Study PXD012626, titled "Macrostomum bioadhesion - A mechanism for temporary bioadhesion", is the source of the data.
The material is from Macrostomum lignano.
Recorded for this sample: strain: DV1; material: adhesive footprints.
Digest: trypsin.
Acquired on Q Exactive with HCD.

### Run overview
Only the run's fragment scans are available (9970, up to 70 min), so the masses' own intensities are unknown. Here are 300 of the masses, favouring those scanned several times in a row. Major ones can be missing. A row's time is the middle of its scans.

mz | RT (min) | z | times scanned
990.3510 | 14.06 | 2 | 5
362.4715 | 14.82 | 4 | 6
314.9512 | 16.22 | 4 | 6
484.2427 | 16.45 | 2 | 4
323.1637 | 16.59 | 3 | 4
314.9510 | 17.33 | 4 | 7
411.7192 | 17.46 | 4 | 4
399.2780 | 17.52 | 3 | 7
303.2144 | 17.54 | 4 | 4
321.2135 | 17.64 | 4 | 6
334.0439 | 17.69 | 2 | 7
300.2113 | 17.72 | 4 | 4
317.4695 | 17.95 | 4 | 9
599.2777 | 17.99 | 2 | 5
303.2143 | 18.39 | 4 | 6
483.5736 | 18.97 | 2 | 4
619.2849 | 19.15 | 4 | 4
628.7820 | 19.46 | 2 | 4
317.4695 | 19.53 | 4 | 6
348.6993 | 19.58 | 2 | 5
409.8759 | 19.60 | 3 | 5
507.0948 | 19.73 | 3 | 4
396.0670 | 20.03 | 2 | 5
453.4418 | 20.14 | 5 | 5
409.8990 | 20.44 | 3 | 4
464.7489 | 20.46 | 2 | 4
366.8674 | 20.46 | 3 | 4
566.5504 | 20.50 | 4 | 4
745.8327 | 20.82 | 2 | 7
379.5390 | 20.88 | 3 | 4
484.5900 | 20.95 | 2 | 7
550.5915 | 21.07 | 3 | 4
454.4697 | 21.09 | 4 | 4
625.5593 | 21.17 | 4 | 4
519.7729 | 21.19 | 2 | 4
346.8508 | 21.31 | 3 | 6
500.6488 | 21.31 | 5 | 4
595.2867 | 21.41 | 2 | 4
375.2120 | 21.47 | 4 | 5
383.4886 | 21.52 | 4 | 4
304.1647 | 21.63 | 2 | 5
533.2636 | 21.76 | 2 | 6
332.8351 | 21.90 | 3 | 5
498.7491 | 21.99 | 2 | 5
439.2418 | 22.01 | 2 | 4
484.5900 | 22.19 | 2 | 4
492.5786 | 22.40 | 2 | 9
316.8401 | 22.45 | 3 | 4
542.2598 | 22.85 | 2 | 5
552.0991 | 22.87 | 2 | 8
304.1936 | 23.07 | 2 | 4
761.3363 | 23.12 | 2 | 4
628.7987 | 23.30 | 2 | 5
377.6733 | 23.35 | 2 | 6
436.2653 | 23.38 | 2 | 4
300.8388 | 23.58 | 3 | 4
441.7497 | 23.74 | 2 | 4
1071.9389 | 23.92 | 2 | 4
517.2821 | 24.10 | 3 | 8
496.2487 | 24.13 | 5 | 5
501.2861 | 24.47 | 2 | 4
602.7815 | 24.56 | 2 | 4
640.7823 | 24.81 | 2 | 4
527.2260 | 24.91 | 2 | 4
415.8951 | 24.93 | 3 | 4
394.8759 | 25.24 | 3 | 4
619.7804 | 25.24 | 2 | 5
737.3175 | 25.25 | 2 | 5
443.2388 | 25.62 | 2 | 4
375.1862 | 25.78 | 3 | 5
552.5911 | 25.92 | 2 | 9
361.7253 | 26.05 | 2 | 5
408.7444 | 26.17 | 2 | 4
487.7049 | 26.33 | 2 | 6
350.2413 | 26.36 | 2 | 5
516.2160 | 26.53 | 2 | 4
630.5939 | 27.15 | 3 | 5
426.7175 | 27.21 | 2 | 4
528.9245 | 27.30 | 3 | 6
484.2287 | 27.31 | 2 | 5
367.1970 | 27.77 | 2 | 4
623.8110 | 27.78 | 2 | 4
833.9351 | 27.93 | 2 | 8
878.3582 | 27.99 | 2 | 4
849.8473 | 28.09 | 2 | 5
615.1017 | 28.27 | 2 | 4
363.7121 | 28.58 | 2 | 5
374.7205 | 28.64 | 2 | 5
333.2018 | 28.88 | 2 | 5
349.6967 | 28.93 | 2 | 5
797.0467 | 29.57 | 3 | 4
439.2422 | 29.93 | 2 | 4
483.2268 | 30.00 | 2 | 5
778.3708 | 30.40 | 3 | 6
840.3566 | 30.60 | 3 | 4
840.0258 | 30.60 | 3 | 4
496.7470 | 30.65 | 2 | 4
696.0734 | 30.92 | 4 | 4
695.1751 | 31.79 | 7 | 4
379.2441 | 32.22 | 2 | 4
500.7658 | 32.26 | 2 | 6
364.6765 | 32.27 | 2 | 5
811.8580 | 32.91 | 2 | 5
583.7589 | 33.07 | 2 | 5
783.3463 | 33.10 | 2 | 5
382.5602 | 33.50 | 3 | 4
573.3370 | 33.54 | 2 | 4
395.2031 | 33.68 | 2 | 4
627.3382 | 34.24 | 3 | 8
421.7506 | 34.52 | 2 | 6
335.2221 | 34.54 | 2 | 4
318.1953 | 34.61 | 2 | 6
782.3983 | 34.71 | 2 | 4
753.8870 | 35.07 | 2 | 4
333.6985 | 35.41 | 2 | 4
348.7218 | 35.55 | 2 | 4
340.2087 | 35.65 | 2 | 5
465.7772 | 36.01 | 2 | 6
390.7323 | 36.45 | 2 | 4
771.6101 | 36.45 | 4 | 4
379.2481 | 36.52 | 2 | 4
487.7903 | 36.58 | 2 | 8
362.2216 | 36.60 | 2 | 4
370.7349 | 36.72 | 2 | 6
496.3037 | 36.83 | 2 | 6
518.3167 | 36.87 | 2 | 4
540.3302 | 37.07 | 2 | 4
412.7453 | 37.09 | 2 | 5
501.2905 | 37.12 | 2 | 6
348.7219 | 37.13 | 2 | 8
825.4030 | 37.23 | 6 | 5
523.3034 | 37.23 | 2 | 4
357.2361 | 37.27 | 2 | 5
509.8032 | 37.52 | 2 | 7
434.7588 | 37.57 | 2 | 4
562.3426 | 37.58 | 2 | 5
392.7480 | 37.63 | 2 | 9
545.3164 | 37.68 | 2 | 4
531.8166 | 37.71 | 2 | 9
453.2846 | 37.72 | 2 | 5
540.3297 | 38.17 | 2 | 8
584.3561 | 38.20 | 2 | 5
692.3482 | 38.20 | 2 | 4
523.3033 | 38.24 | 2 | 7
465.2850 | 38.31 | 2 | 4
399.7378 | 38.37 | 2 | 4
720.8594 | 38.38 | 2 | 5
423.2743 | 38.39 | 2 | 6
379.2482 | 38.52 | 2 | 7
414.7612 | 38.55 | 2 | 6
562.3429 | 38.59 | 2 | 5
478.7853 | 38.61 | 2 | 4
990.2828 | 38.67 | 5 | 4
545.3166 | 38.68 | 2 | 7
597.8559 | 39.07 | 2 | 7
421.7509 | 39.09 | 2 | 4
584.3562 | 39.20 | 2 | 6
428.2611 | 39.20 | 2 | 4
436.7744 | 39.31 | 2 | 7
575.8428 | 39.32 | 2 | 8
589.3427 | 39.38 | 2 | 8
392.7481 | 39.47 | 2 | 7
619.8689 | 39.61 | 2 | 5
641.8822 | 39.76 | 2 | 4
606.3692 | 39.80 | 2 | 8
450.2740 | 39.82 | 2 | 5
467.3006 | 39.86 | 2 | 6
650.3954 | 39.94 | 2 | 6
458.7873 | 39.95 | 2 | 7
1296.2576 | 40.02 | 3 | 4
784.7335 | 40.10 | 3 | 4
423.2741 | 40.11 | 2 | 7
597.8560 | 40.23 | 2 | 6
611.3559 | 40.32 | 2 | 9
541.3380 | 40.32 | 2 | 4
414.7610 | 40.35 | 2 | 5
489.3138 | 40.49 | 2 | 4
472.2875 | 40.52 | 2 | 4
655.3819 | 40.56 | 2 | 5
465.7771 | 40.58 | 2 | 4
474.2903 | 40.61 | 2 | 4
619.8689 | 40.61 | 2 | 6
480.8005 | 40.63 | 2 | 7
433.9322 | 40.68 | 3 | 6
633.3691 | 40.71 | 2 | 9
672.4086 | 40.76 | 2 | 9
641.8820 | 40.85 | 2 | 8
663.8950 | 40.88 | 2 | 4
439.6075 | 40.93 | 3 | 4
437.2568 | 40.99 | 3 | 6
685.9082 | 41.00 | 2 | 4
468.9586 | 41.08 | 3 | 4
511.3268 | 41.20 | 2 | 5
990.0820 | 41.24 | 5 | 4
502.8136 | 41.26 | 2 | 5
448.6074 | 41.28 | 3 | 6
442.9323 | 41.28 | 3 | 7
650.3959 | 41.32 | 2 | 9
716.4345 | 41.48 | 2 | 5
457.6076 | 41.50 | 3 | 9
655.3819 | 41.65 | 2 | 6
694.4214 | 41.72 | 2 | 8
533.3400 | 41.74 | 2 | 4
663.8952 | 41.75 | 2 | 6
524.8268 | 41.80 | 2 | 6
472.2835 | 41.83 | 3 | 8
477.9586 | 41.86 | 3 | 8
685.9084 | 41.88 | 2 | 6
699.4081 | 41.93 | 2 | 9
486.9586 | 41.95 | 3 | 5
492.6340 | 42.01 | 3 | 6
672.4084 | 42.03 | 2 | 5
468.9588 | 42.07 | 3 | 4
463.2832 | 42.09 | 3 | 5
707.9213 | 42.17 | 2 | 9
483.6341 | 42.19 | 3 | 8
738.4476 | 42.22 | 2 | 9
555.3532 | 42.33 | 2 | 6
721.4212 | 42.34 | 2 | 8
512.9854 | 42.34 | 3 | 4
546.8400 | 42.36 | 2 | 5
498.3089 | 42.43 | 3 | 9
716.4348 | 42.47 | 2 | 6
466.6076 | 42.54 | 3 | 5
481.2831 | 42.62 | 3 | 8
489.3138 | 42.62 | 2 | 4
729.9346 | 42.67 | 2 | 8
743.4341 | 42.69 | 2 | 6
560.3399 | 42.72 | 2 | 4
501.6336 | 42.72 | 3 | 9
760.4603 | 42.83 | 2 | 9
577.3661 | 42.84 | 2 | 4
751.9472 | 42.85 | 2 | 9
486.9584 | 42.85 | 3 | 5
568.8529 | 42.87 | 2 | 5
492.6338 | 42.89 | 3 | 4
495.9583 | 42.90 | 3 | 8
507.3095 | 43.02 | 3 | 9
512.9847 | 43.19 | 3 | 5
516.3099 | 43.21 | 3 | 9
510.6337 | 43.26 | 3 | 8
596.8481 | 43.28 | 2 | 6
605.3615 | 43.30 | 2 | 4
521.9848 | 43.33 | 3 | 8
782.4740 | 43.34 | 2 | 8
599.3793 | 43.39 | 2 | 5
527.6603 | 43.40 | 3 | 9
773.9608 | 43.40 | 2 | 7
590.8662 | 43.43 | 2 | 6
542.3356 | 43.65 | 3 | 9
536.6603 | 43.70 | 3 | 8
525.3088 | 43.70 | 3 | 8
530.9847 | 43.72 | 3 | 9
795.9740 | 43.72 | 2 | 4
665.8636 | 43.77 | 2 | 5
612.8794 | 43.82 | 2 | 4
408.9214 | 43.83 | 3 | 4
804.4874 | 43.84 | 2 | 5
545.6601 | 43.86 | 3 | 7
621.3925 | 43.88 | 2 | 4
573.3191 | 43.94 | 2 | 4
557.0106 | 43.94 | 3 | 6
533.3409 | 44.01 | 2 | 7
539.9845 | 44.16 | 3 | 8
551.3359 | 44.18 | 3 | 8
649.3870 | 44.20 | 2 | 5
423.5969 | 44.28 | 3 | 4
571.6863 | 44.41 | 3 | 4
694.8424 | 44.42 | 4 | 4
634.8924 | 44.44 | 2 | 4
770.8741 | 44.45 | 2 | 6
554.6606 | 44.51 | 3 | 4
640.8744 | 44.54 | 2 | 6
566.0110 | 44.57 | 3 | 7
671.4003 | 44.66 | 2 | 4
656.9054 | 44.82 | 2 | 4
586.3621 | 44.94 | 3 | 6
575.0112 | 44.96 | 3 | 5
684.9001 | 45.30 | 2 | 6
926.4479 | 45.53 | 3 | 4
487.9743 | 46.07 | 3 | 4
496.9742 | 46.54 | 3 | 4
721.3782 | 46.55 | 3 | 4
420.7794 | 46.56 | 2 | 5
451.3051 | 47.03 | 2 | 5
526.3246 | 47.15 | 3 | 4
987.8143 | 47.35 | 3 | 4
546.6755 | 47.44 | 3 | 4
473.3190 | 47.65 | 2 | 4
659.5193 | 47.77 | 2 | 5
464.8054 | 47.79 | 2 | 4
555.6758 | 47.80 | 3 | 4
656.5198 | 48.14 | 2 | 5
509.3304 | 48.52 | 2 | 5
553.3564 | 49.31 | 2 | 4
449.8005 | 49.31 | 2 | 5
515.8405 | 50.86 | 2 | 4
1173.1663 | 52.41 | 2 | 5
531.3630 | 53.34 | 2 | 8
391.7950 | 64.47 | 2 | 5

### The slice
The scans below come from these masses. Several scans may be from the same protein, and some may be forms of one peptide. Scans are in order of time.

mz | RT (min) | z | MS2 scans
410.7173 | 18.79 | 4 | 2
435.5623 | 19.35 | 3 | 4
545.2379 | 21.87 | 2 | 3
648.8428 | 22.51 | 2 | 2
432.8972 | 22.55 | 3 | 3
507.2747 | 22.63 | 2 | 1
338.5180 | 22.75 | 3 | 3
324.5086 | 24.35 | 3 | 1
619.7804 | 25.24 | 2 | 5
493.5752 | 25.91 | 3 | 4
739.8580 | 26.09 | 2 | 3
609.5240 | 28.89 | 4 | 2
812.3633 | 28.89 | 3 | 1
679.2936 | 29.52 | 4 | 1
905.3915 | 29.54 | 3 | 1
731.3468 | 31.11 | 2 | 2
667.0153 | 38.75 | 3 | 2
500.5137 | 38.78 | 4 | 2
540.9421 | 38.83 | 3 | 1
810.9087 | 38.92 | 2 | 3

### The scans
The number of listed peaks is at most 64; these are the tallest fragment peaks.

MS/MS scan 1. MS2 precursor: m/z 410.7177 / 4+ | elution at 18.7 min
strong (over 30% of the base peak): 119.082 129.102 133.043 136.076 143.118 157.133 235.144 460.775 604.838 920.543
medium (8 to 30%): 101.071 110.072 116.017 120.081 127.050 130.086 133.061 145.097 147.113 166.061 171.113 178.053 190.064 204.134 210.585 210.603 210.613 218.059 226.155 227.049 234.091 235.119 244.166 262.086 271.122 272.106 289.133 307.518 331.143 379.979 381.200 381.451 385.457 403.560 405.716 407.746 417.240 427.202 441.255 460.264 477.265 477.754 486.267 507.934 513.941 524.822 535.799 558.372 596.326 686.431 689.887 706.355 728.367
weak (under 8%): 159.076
Fragment annotation: [(147.113, "y1"), (204.134, "y2"), (558.372, "y5"), (686.431, "y6"), (920.543, "y8"), (460.775, "y8²⁺"), (307.518, "y8³⁺"), (524.822, "y9²⁺"), (604.838, "y10²⁺"), (403.560, "y10³⁺"), (441.255, "y11³⁺"), (689.887, "y12²⁺"), (460.264, "y12³⁺"), (385.457, "y13⁴⁺"), (262.086, "b2"), (129.102, "y1-H2O"), (130.086, "y1-NH3"), (596.326, "y10-NH3²⁺"), (234.091, "a2"), (331.143, "internal-C[+57.0215]GL"), (101.071, "imm Q"), (110.072, "imm H"), (133.043, "imm C(cam)")]
Top hit: TC[+57.0215]GLC[+57.0215]KPHQVRVGK
Chance of being right: 99%
Runners-up: none
Source protein: GON domain-containing protein (A0A1I8G1P9)

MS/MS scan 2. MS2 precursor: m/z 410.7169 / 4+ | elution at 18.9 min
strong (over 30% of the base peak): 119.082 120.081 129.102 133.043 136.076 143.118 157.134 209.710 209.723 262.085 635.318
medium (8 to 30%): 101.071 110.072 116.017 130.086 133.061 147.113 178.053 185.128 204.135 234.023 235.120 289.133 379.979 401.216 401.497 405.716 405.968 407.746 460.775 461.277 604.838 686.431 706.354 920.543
The same precursor as scan 1 and at about the same time. The peaks in common include scan 1's b2, y1, y2, y6, y8, y8²⁺ and y10²⁺.
Fragment annotation: [(147.113, "y1"), (204.135, "y2"), (686.431, "y6"), (920.543, "y8"), (460.775, "y8²⁺"), (604.838, "y10²⁺"), (262.085, "b2"), (129.102, "y1-H2O"), (130.086, "y1-NH3"), (101.071, "imm Q"), (110.072, "imm H"), (133.043, "imm C(cam)"), (461.277, "y8²⁺ isotope")]
Top hit: TC[+57.0215]GLC[+57.0215]KPHQVRVGK
Chance of being right: 90%
Runners-up: none
Source protein: GON domain-containing protein (A0A1I8G1P9)

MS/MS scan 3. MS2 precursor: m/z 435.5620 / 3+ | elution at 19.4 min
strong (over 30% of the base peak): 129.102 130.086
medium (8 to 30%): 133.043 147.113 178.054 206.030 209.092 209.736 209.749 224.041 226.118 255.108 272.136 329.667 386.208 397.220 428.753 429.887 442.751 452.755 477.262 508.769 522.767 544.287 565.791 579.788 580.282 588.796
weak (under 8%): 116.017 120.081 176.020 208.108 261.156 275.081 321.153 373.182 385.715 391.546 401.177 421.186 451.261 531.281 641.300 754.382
Fragment annotation: [(147.113, "y1"), (261.156, "y2"), (421.186, "y3"), (452.755, "y7²⁺"), (397.220, "y9³⁺"), (272.136, "b2"), (401.177, "b3"), (329.667, "b5²⁺"), (386.208, "b6²⁺"), (442.751, "b7²⁺"), (522.767, "b8²⁺"), (579.788, "b9²⁺"), (129.102, "y1-H2O"), (130.086, "y1-NH3"), (255.108, "b2-NH3"), (641.300, "b5-NH3"), (321.153, "b5-NH3²⁺"), (754.382, "b6-NH3"), (373.182, "a3"), (429.887, "prec-NH3³⁺"), (275.081, "internal-C[+57.0215]N"), (133.043, "imm C(cam)")]
Top hit: DRETRILC[+57.0215]NK
Chance of being right: 99%
Runners-up: none
Source protein: GON domain-containing protein (A0A1I8G1P9)

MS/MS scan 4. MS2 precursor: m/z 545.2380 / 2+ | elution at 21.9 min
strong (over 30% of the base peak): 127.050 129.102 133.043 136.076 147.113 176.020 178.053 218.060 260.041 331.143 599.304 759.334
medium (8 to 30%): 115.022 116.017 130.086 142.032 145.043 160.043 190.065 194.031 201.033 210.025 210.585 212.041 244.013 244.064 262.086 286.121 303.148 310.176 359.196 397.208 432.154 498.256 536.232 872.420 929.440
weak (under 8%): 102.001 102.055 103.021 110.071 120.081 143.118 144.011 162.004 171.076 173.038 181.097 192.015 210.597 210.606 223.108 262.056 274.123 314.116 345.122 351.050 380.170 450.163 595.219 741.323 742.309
Fragment annotation: [(147.113, "y1"), (310.176, "y2"), (397.208, "y3"), (498.256, "y4"), (599.304, "y5"), (759.334, "y6"), (380.170, "y6²⁺"), (872.420, "y7"), (929.440, "y8"), (218.060, "b2"), (331.143, "b3"), (129.102, "y1-H2O"), (130.086, "y1-NH3"), (741.323, "y6-H2O"), (742.309, "y6-NH3"), (133.043, "a1"), (190.065, "a2"), (303.148, "a3"), (536.232, "prec-H2O²⁺"), (262.086, "internal-C[+57.0215]T"), (274.123, "internal-IC[+57.0215]"), (450.163, "internal-C[+57.0215]TTS"), (136.076, "imm Y")]
Top hit: C[+57.0215]GIC[+57.0215]TTSYK
Chance of being right: 99%
Runners-up: none
Source protein: GON domain-containing protein (A0A1I8G1P9)

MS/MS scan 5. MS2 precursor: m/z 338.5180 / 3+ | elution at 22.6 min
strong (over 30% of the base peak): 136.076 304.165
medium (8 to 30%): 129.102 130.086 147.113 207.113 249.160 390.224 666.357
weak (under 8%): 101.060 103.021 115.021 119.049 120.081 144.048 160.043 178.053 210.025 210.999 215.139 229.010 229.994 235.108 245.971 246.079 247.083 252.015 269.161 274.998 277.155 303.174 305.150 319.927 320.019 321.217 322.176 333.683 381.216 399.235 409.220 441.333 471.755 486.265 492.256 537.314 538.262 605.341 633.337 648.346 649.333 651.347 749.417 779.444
Fragment annotation: [(147.113, "y1"), (381.216, "y3"), (537.314, "y4"), (269.161, "y4²⁺"), (666.357, "y5"), (333.683, "y5²⁺"), (779.444, "y6"), (390.224, "y6²⁺"), (471.755, "y7²⁺"), (235.108, "b2"), (633.337, "b5"), (129.102, "y1-H2O"), (130.086, "y1-NH3"), (277.155, "y2-NH3"), (648.346, "y5-H2O"), (649.333, "y5-NH3"), (207.113, "a2"), (605.341, "a5"), (399.235, "internal-IER"), (486.265, "internal-IERS"), (120.081, "imm F"), (136.076, "imm Y")]
Top hit: AYIERSFK
Chance of being right: 99%
Runners-up: none
Source protein: GON domain-containing protein (A0A1I8G1P9)

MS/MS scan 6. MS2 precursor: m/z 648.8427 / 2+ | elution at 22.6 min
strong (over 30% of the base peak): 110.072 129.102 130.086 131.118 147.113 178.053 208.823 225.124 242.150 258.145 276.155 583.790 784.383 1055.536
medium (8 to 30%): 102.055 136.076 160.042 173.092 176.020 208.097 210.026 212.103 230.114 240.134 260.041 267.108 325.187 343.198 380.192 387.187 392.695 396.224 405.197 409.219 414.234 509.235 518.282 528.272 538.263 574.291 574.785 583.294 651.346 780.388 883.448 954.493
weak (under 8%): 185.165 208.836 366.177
Fragment annotation: [(147.113, "y1"), (276.155, "y2"), (405.197, "y3"), (518.282, "y4"), (784.383, "y6"), (392.695, "y6²⁺"), (883.448, "y7"), (954.493, "y8"), (1055.536, "y9"), (528.272, "y9²⁺"), (242.150, "b2"), (343.198, "b3"), (414.234, "b4"), (129.102, "y1-H2O"), (130.086, "y1-NH3"), (258.145, "y2-H2O"), (387.187, "y3-H2O"), (583.294, "y10-H2O²⁺"), (583.790, "y10-NH3²⁺"), (225.124, "b2-NH3"), (325.187, "b3-H2O"), (396.224, "b4-H2O"), (173.092, "internal-TA"), (212.103, "internal-QT-H2O"), (230.114, "internal-QT"), (267.108, "internal-HE"), (366.177, "internal-VHE"), (380.192, "internal-HEI"), (409.219, "internal-TAVH"), (509.235, "internal-HEIE"), (102.055, "imm E"), (110.072, "imm H")]
Top hit: IQTAVHEIEEK
Chance of being right: 99%
Runners-up: none
Source protein: GON domain-containing protein (A0A1I8G1P9)

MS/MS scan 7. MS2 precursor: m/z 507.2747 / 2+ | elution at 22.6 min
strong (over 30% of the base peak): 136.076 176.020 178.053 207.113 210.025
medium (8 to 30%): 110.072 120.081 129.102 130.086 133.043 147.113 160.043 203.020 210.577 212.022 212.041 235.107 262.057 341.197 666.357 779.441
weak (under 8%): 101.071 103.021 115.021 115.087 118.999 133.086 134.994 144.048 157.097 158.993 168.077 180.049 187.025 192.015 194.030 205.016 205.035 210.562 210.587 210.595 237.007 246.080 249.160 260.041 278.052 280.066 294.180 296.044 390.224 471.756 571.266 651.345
The same neutral mass as scan 5, at another charge and at about the same time. The peaks in common include that scan's b2, y1, y5, y6, y6²⁺ and y7²⁺.
Fragment annotation: [(147.113, "y1"), (294.180, "y2"), (666.357, "y5"), (779.441, "y6"), (390.224, "y6²⁺"), (471.756, "y7²⁺"), (235.107, "b2"), (129.102, "y1-H2O"), (130.086, "y1-NH3"), (207.113, "a2"), (120.081, "imm F"), (136.076, "imm Y")]
Top hit: AYIERSFK
Chance of being right: 98%
Runners-up: none
Source protein: GON domain-containing protein (A0A1I8G1P9)

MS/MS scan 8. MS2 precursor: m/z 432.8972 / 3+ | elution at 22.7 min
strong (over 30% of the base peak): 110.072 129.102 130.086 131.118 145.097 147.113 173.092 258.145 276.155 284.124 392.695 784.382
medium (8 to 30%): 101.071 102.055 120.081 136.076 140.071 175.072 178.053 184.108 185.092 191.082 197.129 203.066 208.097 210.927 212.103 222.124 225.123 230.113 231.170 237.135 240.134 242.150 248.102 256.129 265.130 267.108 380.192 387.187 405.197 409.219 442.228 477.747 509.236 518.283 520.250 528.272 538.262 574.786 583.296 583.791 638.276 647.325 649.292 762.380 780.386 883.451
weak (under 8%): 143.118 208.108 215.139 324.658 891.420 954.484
The same neutral mass as scan 6, in a different charge state and at about the same time. Recurring here: that scan's y2, y3, y4, y6, y6²⁺, y7, y8 and y9²⁺.
Fragment annotation: [(147.113, "y1"), (276.155, "y2"), (405.197, "y3"), (518.283, "y4"), (647.325, "y5"), (784.382, "y6"), (392.695, "y6²⁺"), (883.451, "y7"), (442.228, "y7²⁺"), (954.484, "y8"), (477.747, "y8²⁺"), (528.272, "y9²⁺"), (242.150, "b2"), (129.102, "y1-H2O"), (130.086, "y1-NH3"), (258.145, "y2-H2O"), (387.187, "y3-H2O"), (583.296, "y10-H2O²⁺"), (583.791, "y10-NH3²⁺"), (225.123, "b2-NH3"), (762.380, "b7-NH3"), (145.097, "internal-TA-CO"), (173.092, "internal-TA"), (212.103, "internal-QT-H2O"), (230.113, "internal-QT"), (237.135, "internal-VH"), (267.108, "internal-HE"), (380.192, "internal-HEI"), (409.219, "internal-TAVH"), (509.236, "internal-HEIE"), (101.071, "imm Q"), (102.055, "imm E"), (110.072, "imm H")]
Top hit: IQTAVHEIEEK
Chance of being right: 99%
Runners-up: none
Source protein: GON domain-containing protein (A0A1I8G1P9)

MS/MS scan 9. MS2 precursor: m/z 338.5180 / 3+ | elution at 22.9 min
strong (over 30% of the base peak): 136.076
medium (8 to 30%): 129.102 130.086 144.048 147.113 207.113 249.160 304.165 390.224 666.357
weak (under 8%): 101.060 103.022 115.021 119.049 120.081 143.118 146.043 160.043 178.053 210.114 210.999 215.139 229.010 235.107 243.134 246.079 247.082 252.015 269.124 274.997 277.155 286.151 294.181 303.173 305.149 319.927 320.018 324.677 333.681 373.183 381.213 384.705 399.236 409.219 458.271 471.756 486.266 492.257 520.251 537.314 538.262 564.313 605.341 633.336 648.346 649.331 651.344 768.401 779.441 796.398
Same precursor as scan 5 and at about the same time. Recurring here: scan 5's y1, y3, y4, y5, y5²⁺, y6, y6²⁺ and y7²⁺.
Fragment annotation: [(147.113, "y1"), (294.181, "y2"), (381.213, "y3"), (537.314, "y4"), (666.357, "y5"), (333.681, "y5²⁺"), (779.441, "y6"), (390.224, "y6²⁺"), (471.756, "y7²⁺"), (235.107, "b2"), (633.336, "b5"), (129.102, "y1-H2O"), (130.086, "y1-NH3"), (277.155, "y2-NH3"), (648.346, "y5-H2O"), (649.331, "y5-NH3"), (324.677, "y5-H2O²⁺"), (207.113, "a2"), (605.341, "a5"), (215.139, "internal-IE-CO"), (243.134, "internal-IE"), (286.151, "internal-ER"), (373.183, "internal-ERS"), (399.236, "internal-IER"), (486.266, "internal-IERS"), (520.251, "internal-ERSF"), (120.081, "imm F"), (136.076, "imm Y")]
Top hit: AYIERSFK
Chance of being right: 99%
Runners-up: none
Source protein: GON domain-containing protein (A0A1I8G1P9)

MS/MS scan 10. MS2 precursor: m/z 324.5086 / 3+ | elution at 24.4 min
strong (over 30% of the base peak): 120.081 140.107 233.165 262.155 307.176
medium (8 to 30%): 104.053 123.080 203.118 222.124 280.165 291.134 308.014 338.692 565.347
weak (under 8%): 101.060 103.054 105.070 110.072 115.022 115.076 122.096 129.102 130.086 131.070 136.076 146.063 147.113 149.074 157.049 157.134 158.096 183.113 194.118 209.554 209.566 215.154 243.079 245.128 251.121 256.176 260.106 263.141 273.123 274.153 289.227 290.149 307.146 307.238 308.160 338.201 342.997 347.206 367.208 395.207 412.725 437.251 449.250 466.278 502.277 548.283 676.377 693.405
Fragment annotation: [(147.113, "y1"), (466.278, "y3"), (565.347, "y4"), (693.405, "y5"), (347.206, "y5²⁺"), (412.725, "y6²⁺"), (129.102, "y1-H2O"), (130.086, "y1-NH3"), (449.250, "y3-NH3"), (676.377, "y5-NH3"), (338.692, "y5-NH3²⁺"), (251.121, "a2"), (104.053, "imm M"), (120.081, "imm F"), (136.076, "imm Y")]
Top hit: FMQVRYK
Chance of being right: 95%
Runners-up: none
Source protein: GON domain-containing protein (A0A1I8G1P9)

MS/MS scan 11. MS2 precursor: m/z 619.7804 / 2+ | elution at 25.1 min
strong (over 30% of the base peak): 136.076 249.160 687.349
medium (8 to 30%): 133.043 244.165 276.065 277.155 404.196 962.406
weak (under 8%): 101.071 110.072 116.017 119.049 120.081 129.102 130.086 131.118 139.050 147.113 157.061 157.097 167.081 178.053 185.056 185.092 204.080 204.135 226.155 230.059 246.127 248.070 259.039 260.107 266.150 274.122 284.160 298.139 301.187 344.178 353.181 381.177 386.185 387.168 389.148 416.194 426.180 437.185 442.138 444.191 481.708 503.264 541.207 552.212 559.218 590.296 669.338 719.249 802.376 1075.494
Fragment annotation: [(147.113, "y1"), (244.165, "y2"), (404.196, "y3"), (503.264, "y4"), (590.296, "y5"), (687.349, "y6"), (344.178, "y6²⁺"), (802.376, "y7"), (962.406, "y8"), (481.708, "y8²⁺"), (1075.494, "y9"), (277.155, "b2"), (437.185, "b3"), (552.212, "b4"), (129.102, "y1-H2O"), (130.086, "y1-NH3"), (226.155, "y2-H2O"), (386.185, "y3-H2O"), (387.168, "y3-NH3"), (669.338, "y6-H2O"), (249.160, "a2"), (157.097, "internal-PS-CO"), (167.081, "internal-PS-H2O"), (185.092, "internal-PS"), (246.127, "internal-LC[+57.0215]-CO"), (248.070, "internal-C[+57.0215]D-CO"), (260.107, "internal-VC[+57.0215]"), (266.150, "internal-PSV-H2O"), (274.122, "internal-LC[+57.0215]"), (276.065, "internal-C[+57.0215]D"), (284.160, "internal-PSV"), (389.148, "internal-LC[+57.0215]D"), (444.191, "internal-PSVC[+57.0215]"), (133.043, "imm C(cam)"), (136.076, "imm Y")]
Top hit: YLC[+57.0215]DPSVC[+57.0215]PK
Chance of being right: 99%
Runners-up: none
Source protein: GON domain-containing protein (A0A1I8G1P9)

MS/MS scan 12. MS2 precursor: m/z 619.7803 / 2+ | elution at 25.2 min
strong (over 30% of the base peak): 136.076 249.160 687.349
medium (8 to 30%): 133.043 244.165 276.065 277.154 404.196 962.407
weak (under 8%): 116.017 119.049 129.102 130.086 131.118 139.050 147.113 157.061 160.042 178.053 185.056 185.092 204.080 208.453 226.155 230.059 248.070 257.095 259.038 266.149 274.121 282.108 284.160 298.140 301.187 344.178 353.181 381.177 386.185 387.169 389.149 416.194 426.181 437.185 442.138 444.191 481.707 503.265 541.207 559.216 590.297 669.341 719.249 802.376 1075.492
The same precursor as scan 11 and at about the same time. Recurring here: scan 11's y4, y5, y6, y6²⁺, y7, y8, y8²⁺ and y9.
Fragment annotation: [(147.113, "y1"), (244.165, "y2"), (404.196, "y3"), (503.265, "y4"), (590.297, "y5"), (687.349, "y6"), (344.178, "y6²⁺"), (802.376, "y7"), (962.407, "y8"), (481.707, "y8²⁺"), (1075.492, "y9"), (277.154, "b2"), (437.185, "b3"), (129.102, "y1-H2O"), (130.086, "y1-NH3"), (226.155, "y2-H2O"), (386.185, "y3-H2O"), (387.169, "y3-NH3"), (669.341, "y6-H2O"), (249.160, "a2"), (185.092, "internal-PS"), (248.070, "internal-C[+57.0215]D-CO"), (266.149, "internal-PSV-H2O"), (274.121, "internal-LC[+57.0215]"), (276.065, "internal-C[+57.0215]D"), (284.160, "internal-PSV"), (389.149, "internal-LC[+57.0215]D"), (444.191, "internal-PSVC[+57.0215]"), (133.043, "imm C(cam)"), (136.076, "imm Y")]
Top hit: YLC[+57.0215]DPSVC[+57.0215]PK
Chance of being right: 99%
Runners-up: none
Source protein: GON domain-containing protein (A0A1I8G1P9)

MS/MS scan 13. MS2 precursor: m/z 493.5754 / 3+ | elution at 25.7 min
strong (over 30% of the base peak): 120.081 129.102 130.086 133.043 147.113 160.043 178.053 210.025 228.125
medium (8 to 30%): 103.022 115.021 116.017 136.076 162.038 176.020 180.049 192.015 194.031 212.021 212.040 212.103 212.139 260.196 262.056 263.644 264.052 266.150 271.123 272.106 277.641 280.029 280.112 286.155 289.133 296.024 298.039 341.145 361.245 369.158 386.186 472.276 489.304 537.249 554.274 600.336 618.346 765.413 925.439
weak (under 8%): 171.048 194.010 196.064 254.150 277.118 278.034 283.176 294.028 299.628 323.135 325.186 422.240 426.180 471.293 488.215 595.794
Fragment annotation: [(147.113, "y1"), (260.196, "y2"), (361.245, "y3"), (489.304, "y4"), (618.346, "y5"), (765.413, "y6"), (925.439, "y7"), (595.794, "y10²⁺"), (289.133, "b2"), (386.186, "b3"), (554.274, "b5"), (277.641, "b5²⁺"), (129.102, "y1-H2O"), (130.086, "y1-NH3"), (471.293, "y4-H2O"), (472.276, "y4-NH3"), (600.336, "y5-H2O"), (271.123, "b2-H2O"), (272.106, "b2-NH3"), (369.158, "b3-NH3"), (537.249, "b5-NH3"), (133.043, "a1"), (266.150, "internal-PPA"), (426.180, "internal-PPAC[+57.0215]"), (120.081, "imm F")]
Top hit: C[+57.0215]KPPAC[+57.0215]FEQTIK
Chance of being right: 99%
Runners-up: none
Source protein: GON domain-containing protein (A0A1I8G1P9)

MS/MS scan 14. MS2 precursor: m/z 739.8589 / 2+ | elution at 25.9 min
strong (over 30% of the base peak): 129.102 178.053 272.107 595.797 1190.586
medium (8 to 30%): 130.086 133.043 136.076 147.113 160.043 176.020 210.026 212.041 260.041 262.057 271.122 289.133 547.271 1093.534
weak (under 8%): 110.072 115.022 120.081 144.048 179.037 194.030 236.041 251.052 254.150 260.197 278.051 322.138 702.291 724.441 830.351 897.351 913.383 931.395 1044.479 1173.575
The same neutral mass as scan 13, at another charge and at about the same time. The peaks in common include that scan's b2, y1, y2 and y10²⁺.
Fragment annotation: [(147.113, "y1"), (260.197, "y2"), (1093.534, "y9"), (547.271, "y9²⁺"), (1190.586, "y10"), (595.797, "y10²⁺"), (289.133, "b2"), (129.102, "y1-H2O"), (130.086, "y1-NH3"), (271.122, "b2-H2O"), (272.107, "b2-NH3"), (133.043, "a1"), (702.291, "internal-PPAC[+57.0215]FE"), (120.081, "imm F")]
Top hit: C[+57.0215]KPPAC[+57.0215]FEQTIK
Chance of being right: 90%
Runners-up: none
Source protein: GON domain-containing protein (A0A1I8G1P9)

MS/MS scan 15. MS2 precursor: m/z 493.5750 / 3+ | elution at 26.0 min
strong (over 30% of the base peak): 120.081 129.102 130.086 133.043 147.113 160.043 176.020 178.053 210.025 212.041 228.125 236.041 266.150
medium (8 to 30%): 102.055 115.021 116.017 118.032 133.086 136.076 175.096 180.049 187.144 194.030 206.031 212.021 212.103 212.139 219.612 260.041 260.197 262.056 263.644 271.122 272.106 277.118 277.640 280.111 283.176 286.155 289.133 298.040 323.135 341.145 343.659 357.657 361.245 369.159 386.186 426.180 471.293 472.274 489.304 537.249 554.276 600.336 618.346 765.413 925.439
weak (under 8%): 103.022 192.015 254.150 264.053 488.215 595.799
Same neutral mass as scan 14, at another charge and at about the same time. Shared peaks include scan 14's b2, y1, y2 and y10²⁺.
Fragment annotation: [(147.113, "y1"), (260.197, "y2"), (361.245, "y3"), (489.304, "y4"), (618.346, "y5"), (765.413, "y6"), (925.439, "y7"), (595.799, "y10²⁺"), (289.133, "b2"), (386.186, "b3"), (554.276, "b5"), (277.640, "b5²⁺"), (357.657, "b6²⁺"), (129.102, "y1-H2O"), (130.086, "y1-NH3"), (471.293, "y4-H2O"), (472.274, "y4-NH3"), (600.336, "y5-H2O"), (271.122, "b2-H2O"), (272.106, "b2-NH3"), (369.159, "b3-NH3"), (537.249, "b5-NH3"), (133.043, "a1"), (266.150, "internal-PPA"), (277.118, "internal-FE"), (426.180, "internal-PPAC[+57.0215]"), (102.055, "imm E"), (120.081, "imm F")]
Top hit: C[+57.0215]KPPAC[+57.0215]FEQTIK
Chance of being right: 99%
Runners-up: none
Source protein: GON domain-containing protein (A0A1I8G1P9)

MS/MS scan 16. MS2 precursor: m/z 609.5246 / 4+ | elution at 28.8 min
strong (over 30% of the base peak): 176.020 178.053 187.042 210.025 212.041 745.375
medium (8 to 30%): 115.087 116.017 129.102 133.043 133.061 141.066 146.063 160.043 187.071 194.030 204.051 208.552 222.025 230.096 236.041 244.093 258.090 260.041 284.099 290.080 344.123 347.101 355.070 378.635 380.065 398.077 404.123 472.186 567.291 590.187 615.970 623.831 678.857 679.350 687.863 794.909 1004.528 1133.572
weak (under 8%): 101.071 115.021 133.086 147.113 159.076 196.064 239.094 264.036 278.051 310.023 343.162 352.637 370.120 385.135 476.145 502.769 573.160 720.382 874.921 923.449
Fragment annotation: [(147.113, "y1"), (720.382, "y5"), (1004.528, "y8"), (502.769, "y8²⁺"), (1133.572, "y9"), (567.291, "y9²⁺"), (623.831, "y10²⁺"), (687.863, "y11²⁺"), (745.375, "y12²⁺"), (794.909, "y13²⁺"), (874.921, "y14²⁺"), (923.449, "y15²⁺"), (615.970, "y15³⁺"), (187.071, "b2"), (347.101, "b3"), (476.145, "b4"), (590.187, "b5"), (129.102, "y1-H2O"), (678.857, "y11-H2O²⁺"), (679.350, "y11-NH3²⁺"), (573.160, "b5-NH3"), (159.076, "a2"), (343.162, "internal-VDQ"), (404.123, "internal-C[+57.0215]EN"), (472.186, "internal-PC[+57.0215]VD"), (101.071, "imm Q"), (133.043, "imm C(cam)")]
Top hit: ADC[+57.0215]ENPC[+57.0215]VDQIEANVC[+57.0215]RKEK
Chance of being right: 99%
Runners-up: none
Source protein: GON domain-containing protein (A0A1I8G1P9)

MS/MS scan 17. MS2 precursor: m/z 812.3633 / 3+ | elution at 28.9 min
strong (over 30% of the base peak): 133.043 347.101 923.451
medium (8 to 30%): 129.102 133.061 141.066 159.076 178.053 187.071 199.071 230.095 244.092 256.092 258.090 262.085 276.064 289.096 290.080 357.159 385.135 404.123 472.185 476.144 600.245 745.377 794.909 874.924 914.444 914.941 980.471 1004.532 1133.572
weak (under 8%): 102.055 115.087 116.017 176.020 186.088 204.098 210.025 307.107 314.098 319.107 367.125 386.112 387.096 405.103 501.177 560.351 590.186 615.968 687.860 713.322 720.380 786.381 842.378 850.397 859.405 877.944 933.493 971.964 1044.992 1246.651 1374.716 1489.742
The same neutral mass as scan 16, at another charge and at about the same time. Shared peaks include scan 16's y5, y8, y9, y11²⁺, y12²⁺, y13²⁺, y14²⁺ and y15²⁺.
Fragment annotation: [(560.351, "y4"), (720.380, "y5"), (933.493, "y7"), (1004.532, "y8"), (1133.572, "y9"), (1246.651, "y10"), (1374.716, "y11"), (687.860, "y11²⁺"), (1489.742, "y12"), (745.377, "y12²⁺"), (794.909, "y13²⁺"), (874.924, "y14²⁺"), (923.451, "y15²⁺"), (980.471, "y16²⁺"), (1044.992, "y17²⁺"), (187.071, "b2"), (347.101, "b3"), (476.144, "b4"), (590.186, "b5"), (129.102, "y1-H2O"), (914.444, "y15-H2O²⁺"), (914.941, "y15-NH3²⁺"), (971.964, "y16-NH3²⁺"), (159.076, "a2"), (319.107, "a3"), (186.088, "internal-AN"), (230.095, "internal-PC[+57.0215]-CO"), (244.092, "internal-EN"), (258.090, "internal-PC[+57.0215]"), (262.085, "internal-C[+57.0215]E-CO"), (276.064, "internal-DC[+57.0215]"), (290.080, "internal-C[+57.0215]E"), (357.159, "internal-PC[+57.0215]V"), (386.112, "internal-C[+57.0215]EN-H2O"), (404.123, "internal-C[+57.0215]EN"), (472.185, "internal-PC[+57.0215]VD"), (501.177, "internal-C[+57.0215]ENP"), (600.245, "internal-PC[+57.0215]VDQ"), (102.055, "imm E"), (133.043, "imm C(cam)")]
Top hit: ADC[+57.0215]ENPC[+57.0215]VDQIEANVC[+57.0215]RKEK
Chance of being right: 99%
Runners-up: none
Source protein: GON domain-containing protein (A0A1I8G1P9)

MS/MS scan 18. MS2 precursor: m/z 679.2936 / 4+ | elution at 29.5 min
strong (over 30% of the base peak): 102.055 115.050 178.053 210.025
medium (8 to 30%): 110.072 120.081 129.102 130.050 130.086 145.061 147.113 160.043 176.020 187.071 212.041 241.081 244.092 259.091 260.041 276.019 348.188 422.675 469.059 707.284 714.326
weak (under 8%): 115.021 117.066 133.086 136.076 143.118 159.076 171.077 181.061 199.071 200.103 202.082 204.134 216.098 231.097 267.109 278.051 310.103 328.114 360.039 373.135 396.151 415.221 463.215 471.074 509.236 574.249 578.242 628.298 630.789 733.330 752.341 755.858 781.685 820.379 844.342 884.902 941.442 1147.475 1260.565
Fragment annotation: [(147.113, "y1"), (204.134, "y2"), (348.188, "y4"), (463.215, "y5"), (578.242, "y6"), (707.284, "y7"), (844.342, "y8"), (422.675, "y8²⁺"), (1147.475, "y11"), (574.249, "y11²⁺"), (1260.565, "y12"), (630.789, "y12²⁺"), (755.858, "y14²⁺"), (820.379, "y15²⁺"), (884.902, "y16²⁺"), (941.442, "y17²⁺"), (714.326, "y20³⁺"), (733.330, "y21³⁺"), (752.341, "y22³⁺"), (115.050, "b2"), (244.092, "b3"), (373.135, "b4"), (129.102, "y1-H2O"), (130.086, "y1-NH3"), (216.098, "a3"), (202.082, "internal-SGG"), (396.151, "internal-EEH"), (509.236, "internal-LEEH"), (102.055, "imm E"), (110.072, "imm H")]
Top hit: GGEESGGGSDLEEHIITTTHEDDGSGK
Chance of being right: 99%
Runners-up: none
Source protein: GON domain-containing protein (A0A1I8G1P9)

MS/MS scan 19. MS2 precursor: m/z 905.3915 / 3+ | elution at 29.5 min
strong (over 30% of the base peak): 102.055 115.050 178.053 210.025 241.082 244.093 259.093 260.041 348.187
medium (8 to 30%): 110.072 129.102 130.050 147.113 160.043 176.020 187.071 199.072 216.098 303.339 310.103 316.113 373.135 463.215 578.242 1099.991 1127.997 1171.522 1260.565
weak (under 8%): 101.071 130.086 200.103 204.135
Same neutral mass as scan 18, in a different charge state and at about the same time. The peaks in common include that scan's b3, b4, y1, y2, y4, y5, y6 and y12.
Fragment annotation: [(147.113, "y1"), (204.135, "y2"), (348.187, "y4"), (463.215, "y5"), (578.242, "y6"), (1260.565, "y12"), (1127.997, "y22²⁺"), (1171.522, "y23²⁺"), (115.050, "b2"), (244.093, "b3"), (373.135, "b4"), (129.102, "y1-H2O"), (130.086, "y1-NH3"), (216.098, "a3"), (316.113, "internal-GEE"), (102.055, "imm E"), (110.072, "imm H")]
Top hit: GGEESGGGSDLEEHIITTTHEDDGSGK
Chance of being right: 90%
Runners-up: none
Source protein: GON domain-containing protein (A0A1I8G1P9)

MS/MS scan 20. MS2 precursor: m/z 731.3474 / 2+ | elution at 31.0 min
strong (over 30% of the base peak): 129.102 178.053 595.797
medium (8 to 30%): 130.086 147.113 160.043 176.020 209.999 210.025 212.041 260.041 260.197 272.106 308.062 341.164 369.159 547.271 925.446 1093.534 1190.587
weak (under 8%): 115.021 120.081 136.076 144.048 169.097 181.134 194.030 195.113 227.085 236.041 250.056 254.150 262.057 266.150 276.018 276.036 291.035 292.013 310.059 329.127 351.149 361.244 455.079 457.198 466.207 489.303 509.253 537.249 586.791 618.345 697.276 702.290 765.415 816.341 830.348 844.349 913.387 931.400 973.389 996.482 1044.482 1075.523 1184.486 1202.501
Against scan 15, the neutral mass is about 17.02 Da lighter. Shared peaks include scan 15's y1, y2, y3, y4, y5, y6, y7 and y10²⁺. Moved by the same mass: scan 15's b2 to 272.106, b3 to 369.159, b5 to 537.249.
Fragment annotation: [(147.113, "y1"), (260.197, "y2"), (361.244, "y3"), (489.303, "y4"), (618.345, "y5"), (765.415, "y6"), (925.446, "y7"), (996.482, "y8"), (1093.534, "y9"), (547.271, "y9²⁺"), (1190.587, "y10"), (595.797, "y10²⁺"), (272.106, "b2"), (369.159, "b3"), (466.207, "b4"), (537.249, "b5"), (697.276, "b6"), (844.349, "b7"), (973.389, "b8"), (1202.501, "b10"), (129.102, "y1-H2O"), (130.086, "y1-NH3"), (1075.523, "y9-H2O"), (586.791, "y10-H2O²⁺"), (351.149, "b3-H2O"), (1184.486, "b10-H2O"), (341.164, "a3"), (509.253, "a5"), (169.097, "internal-PA"), (195.113, "internal-PP"), (266.150, "internal-PPA"), (329.127, "internal-PAC[+57.0215]"), (702.290, "internal-PPAC[+57.0215]FE"), (120.081, "imm F")]
Top hit: C[+39.9949]KPPAC[+57.0215]FEQTIK
Chance of being right: 75%
Runners-up: none
Source protein: GON domain-containing protein (A0A1I8G1P9), if the peptide is right

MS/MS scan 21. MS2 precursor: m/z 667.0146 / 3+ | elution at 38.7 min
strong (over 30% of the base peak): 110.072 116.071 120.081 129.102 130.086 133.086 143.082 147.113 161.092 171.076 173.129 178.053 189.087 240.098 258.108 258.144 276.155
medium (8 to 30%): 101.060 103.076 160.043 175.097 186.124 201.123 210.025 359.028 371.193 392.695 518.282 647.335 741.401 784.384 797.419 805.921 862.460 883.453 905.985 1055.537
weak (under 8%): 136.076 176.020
Against scan 6, this peptide measures about 702.35 Da heavier. Shared peaks include that scan's y1, y2, y4, y6, y6²⁺, y7 and y9.
Fragment annotation: [(147.113, "y1"), (276.155, "y2"), (518.282, "y4"), (784.384, "y6"), (392.695, "y6²⁺"), (883.453, "y7"), (1055.537, "y9"), (741.401, "y13²⁺"), (805.921, "y14²⁺"), (905.985, "y16²⁺"), (189.087, "b2"), (129.102, "y1-H2O"), (130.086, "y1-NH3"), (258.144, "y2-H2O"), (171.076, "b2-H2O"), (258.108, "b3-H2O"), (371.193, "b4-H2O"), (161.092, "a2"), (173.129, "internal-SL-CO"), (186.124, "internal-GK"), (201.123, "internal-SL"), (110.072, "imm H")]
Top hit: STSLEGKIQTAVHEIEEK
Chance of being right: 99%
Runners-up: none
Source protein: GON domain-containing protein (A0A1I8G1P9)

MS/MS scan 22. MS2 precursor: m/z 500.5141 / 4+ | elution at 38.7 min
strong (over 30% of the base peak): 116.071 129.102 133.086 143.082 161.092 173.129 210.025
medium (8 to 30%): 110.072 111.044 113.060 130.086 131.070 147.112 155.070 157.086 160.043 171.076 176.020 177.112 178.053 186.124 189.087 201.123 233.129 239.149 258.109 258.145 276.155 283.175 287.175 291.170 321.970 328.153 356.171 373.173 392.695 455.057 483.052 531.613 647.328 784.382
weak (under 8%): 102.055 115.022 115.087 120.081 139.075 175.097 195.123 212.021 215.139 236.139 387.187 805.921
The same neutral mass as scan 21, at another charge and at about the same time. The peaks in common include that scan's b2, y1, y2, y6, y6²⁺ and y14²⁺.
Fragment annotation: [(147.112, "y1"), (276.155, "y2"), (647.328, "y5"), (784.382, "y6"), (392.695, "y6²⁺"), (805.921, "y14²⁺"), (189.087, "b2"), (129.102, "y1-H2O"), (130.086, "y1-NH3"), (258.145, "y2-H2O"), (387.187, "y3-H2O"), (171.076, "b2-H2O"), (258.109, "b3-H2O"), (161.092, "a2"), (102.055, "imm E"), (110.072, "imm H")]
Top hit: STSLEGKIQTAVHEIEEK
Chance of being right: 90%
Runners-up: none
Source protein: GON domain-containing protein (A0A1I8G1P9)

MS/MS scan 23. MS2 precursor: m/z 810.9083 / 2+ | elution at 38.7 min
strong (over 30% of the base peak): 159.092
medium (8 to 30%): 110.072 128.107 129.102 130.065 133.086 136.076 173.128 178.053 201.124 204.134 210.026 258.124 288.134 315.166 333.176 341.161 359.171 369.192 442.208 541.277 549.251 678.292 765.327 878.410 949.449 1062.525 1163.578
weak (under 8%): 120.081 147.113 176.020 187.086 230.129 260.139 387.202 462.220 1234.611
Fragment annotation: [(147.113, "y1"), (204.134, "y2"), (333.176, "y3"), (462.220, "y4"), (549.251, "y5"), (678.292, "y6"), (765.327, "y7"), (878.410, "y8"), (949.449, "y9"), (1062.525, "y10"), (1163.578, "y11"), (1234.611, "y12"), (201.124, "b2"), (387.202, "b3"), (129.102, "y1-H2O"), (315.166, "y3-H2O"), (369.192, "b3-H2O"), (541.277, "b5-H2O"), (173.128, "a2"), (230.129, "internal-WA-CO"), (258.124, "internal-WA"), (260.139, "internal-TW-CO"), (288.134, "internal-TW"), (341.161, "internal-TWA-H2O"), (359.171, "internal-TWA"), (159.092, "imm W")]
Top hit: VTWATIALSESEEGK
Chance of being right: 99%
Runners-up: none
Source protein: GON domain-containing protein (A0A1I8G1P9)

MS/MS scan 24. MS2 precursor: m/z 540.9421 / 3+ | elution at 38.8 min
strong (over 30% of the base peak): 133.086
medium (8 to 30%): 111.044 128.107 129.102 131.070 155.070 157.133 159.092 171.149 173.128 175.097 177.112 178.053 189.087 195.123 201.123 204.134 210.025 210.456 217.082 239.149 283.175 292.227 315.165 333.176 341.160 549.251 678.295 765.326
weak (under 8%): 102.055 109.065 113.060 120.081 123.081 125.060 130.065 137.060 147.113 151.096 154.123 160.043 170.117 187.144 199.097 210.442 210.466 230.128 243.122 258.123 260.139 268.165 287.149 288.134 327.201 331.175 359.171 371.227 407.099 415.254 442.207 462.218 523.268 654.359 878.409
The same neutral mass as scan 23, in a different charge state and at about the same time. Recurring here: that scan's y1, y2, y3, y4, y5, y6, y7 and y8.
Fragment annotation: [(147.113, "y1"), (204.134, "y2"), (333.176, "y3"), (462.218, "y4"), (549.251, "y5"), (678.295, "y6"), (765.326, "y7"), (878.409, "y8"), (201.123, "b2"), (129.102, "y1-H2O"), (315.165, "y3-H2O"), (654.359, "b6-H2O"), (173.128, "a2"), (341.160, "internal-TWA-H2O"), (359.171, "internal-TWA"), (102.055, "imm E"), (159.092, "imm W")]
Top hit: VTWATIALSESEEGK
Chance of being right: 99%
Runners-up: none
Source protein: GON domain-containing protein (A0A1I8G1P9)

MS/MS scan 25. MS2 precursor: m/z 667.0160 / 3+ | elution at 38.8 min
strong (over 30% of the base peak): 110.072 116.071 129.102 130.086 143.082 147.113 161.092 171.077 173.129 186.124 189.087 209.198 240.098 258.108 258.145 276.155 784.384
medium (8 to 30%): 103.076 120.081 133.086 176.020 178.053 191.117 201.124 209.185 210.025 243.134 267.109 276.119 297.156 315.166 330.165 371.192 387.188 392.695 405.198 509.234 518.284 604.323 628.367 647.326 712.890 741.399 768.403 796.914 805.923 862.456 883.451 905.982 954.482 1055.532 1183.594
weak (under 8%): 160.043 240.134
The same neutral mass as scan 22, in a different charge state and at about the same time. Recurring here: scan 22's b2, y1, y2, y5, y6, y6²⁺ and y14²⁺.
Fragment annotation: [(147.113, "y1"), (276.155, "y2"), (405.198, "y3"), (518.284, "y4"), (647.326, "y5"), (784.384, "y6"), (392.695, "y6²⁺"), (883.451, "y7"), (954.482, "y8"), (1055.532, "y9"), (1183.594, "y10"), (712.890, "y12²⁺"), (741.399, "y13²⁺"), (805.923, "y14²⁺"), (905.982, "y16²⁺"), (604.323, "y16³⁺"), (189.087, "b2"), (276.119, "b3"), (129.102, "y1-H2O"), (130.086, "y1-NH3"), (258.145, "y2-H2O"), (387.188, "y3-H2O"), (796.914, "y14-H2O²⁺"), (171.077, "b2-H2O"), (258.108, "b3-H2O"), (371.192, "b4-H2O"), (161.092, "a2"), (173.129, "internal-SL-CO"), (186.124, "internal-GK"), (201.124, "internal-SL"), (243.134, "internal-LE"), (267.109, "internal-HE"), (297.156, "internal-EGK-H2O"), (315.166, "internal-EGK"), (330.165, "internal-SLE"), (509.234, "internal-HEIE"), (110.072, "imm H")]
Top hit: STSLEGKIQTAVHEIEEK
Chance of being right: 99%
Runners-up: none
Source protein: GON domain-containing protein (A0A1I8G1P9)

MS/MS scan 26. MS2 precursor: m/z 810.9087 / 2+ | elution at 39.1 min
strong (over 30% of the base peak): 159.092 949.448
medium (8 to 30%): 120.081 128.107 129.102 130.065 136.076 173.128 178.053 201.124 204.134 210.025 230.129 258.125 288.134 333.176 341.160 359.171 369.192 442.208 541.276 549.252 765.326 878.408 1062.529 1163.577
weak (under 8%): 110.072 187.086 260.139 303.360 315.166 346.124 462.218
The same precursor as scan 23 and at about the same time. Recurring here: that scan's y3, y4, y5, y7, y8, y9, y10 and y11.
Fragment annotation: [(204.134, "y2"), (333.176, "y3"), (462.218, "y4"), (549.252, "y5"), (765.326, "y7"), (878.408, "y8"), (949.448, "y9"), (1062.529, "y10"), (1163.577, "y11"), (201.124, "b2"), (129.102, "y1-H2O"), (315.166, "y3-H2O"), (369.192, "b3-H2O"), (541.276, "b5-H2O"), (173.128, "a2"), (230.129, "internal-WA-CO"), (258.125, "internal-WA"), (260.139, "internal-TW-CO"), (288.134, "internal-TW"), (341.160, "internal-TWA-H2O"), (346.124, "internal-ESE"), (359.171, "internal-TWA"), (159.092, "imm W")]
Top hit: VTWATIALSESEEGK
Chance of being right: 99%
Runners-up: none
Source protein: GON domain-containing protein (A0A1I8G1P9)

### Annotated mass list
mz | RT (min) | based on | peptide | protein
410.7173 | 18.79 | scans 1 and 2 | TC[+57.0215]GLC[+57.0215]KPHQVRVGK | GON domain-containing protein (A0A1I8G1P9)
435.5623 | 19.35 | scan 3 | DRETRILC[+57.0215]NK | GON domain-containing protein (A0A1I8G1P9)
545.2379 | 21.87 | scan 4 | C[+57.0215]GIC[+57.0215]TTSYK | GON domain-containing protein (A0A1I8G1P9)
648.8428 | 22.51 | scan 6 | IQTAVHEIEEK | GON domain-containing protein (A0A1I8G1P9)
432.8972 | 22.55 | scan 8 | IQTAVHEIEEK | GON domain-containing protein (A0A1I8G1P9)
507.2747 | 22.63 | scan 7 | AYIERSFK | GON domain-containing protein (A0A1I8G1P9)
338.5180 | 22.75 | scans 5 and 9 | AYIERSFK | GON domain-containing protein (A0A1I8G1P9)
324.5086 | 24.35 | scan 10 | FMQVRYK | GON domain-containing protein (A0A1I8G1P9)
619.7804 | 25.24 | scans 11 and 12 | YLC[+57.0215]DPSVC[+57.0215]PK | GON domain-containing protein (A0A1I8G1P9)
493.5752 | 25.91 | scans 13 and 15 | C[+57.0215]KPPAC[+57.0215]FEQTIK | GON domain-containing protein (A0A1I8G1P9)
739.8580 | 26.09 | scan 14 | C[+57.0215]KPPAC[+57.0215]FEQTIK | GON domain-containing protein (A0A1I8G1P9)
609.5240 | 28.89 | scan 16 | ADC[+57.0215]ENPC[+57.0215]VDQIEANVC[+57.0215]RKEK | GON domain-containing protein (A0A1I8G1P9)
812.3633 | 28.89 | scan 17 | ADC[+57.0215]ENPC[+57.0215]VDQIEANVC[+57.0215]RKEK | GON domain-containing protein (A0A1I8G1P9)
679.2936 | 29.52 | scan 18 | GGEESGGGSDLEEHIITTTHEDDGSGK | GON domain-containing protein (A0A1I8G1P9)
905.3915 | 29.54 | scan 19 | GGEESGGGSDLEEHIITTTHEDDGSGK | GON domain-containing protein (A0A1I8G1P9)
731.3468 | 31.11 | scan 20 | C[+39.9949]KPPAC[+57.0215]FEQTIK (uncertain) | GON domain-containing protein (A0A1I8G1P9), if the peptide is right
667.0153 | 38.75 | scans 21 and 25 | STSLEGKIQTAVHEIEEK | GON domain-containing protein (A0A1I8G1P9)
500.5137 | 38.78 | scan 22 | STSLEGKIQTAVHEIEEK | GON domain-containing protein (A0A1I8G1P9)
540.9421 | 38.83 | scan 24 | VTWATIALSESEEGK | GON domain-containing protein (A0A1I8G1P9)
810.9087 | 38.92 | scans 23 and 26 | VTWATIALSESEEGK | GON domain-containing protein (A0A1I8G1P9)

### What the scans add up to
- Scans 1, 2, 3, 4, 5, 6, 7, 8, 9, 10, 11, 12, 13, 14, 15, 16, 17, 18, 19, 21, 22, 23, 24, 25 and 26: 12 peptides of GON domain-containing protein (A0A1I8G1P9). These scans cover residues 3555-3574, 3582-3591, 3623-3629, 3633-3641, 3647-3658, 3743-3752, 3830-3843, 3881-3903, 3915-3932 and 4001-4027 of its 4800 residues. Scan 20 may belong here too.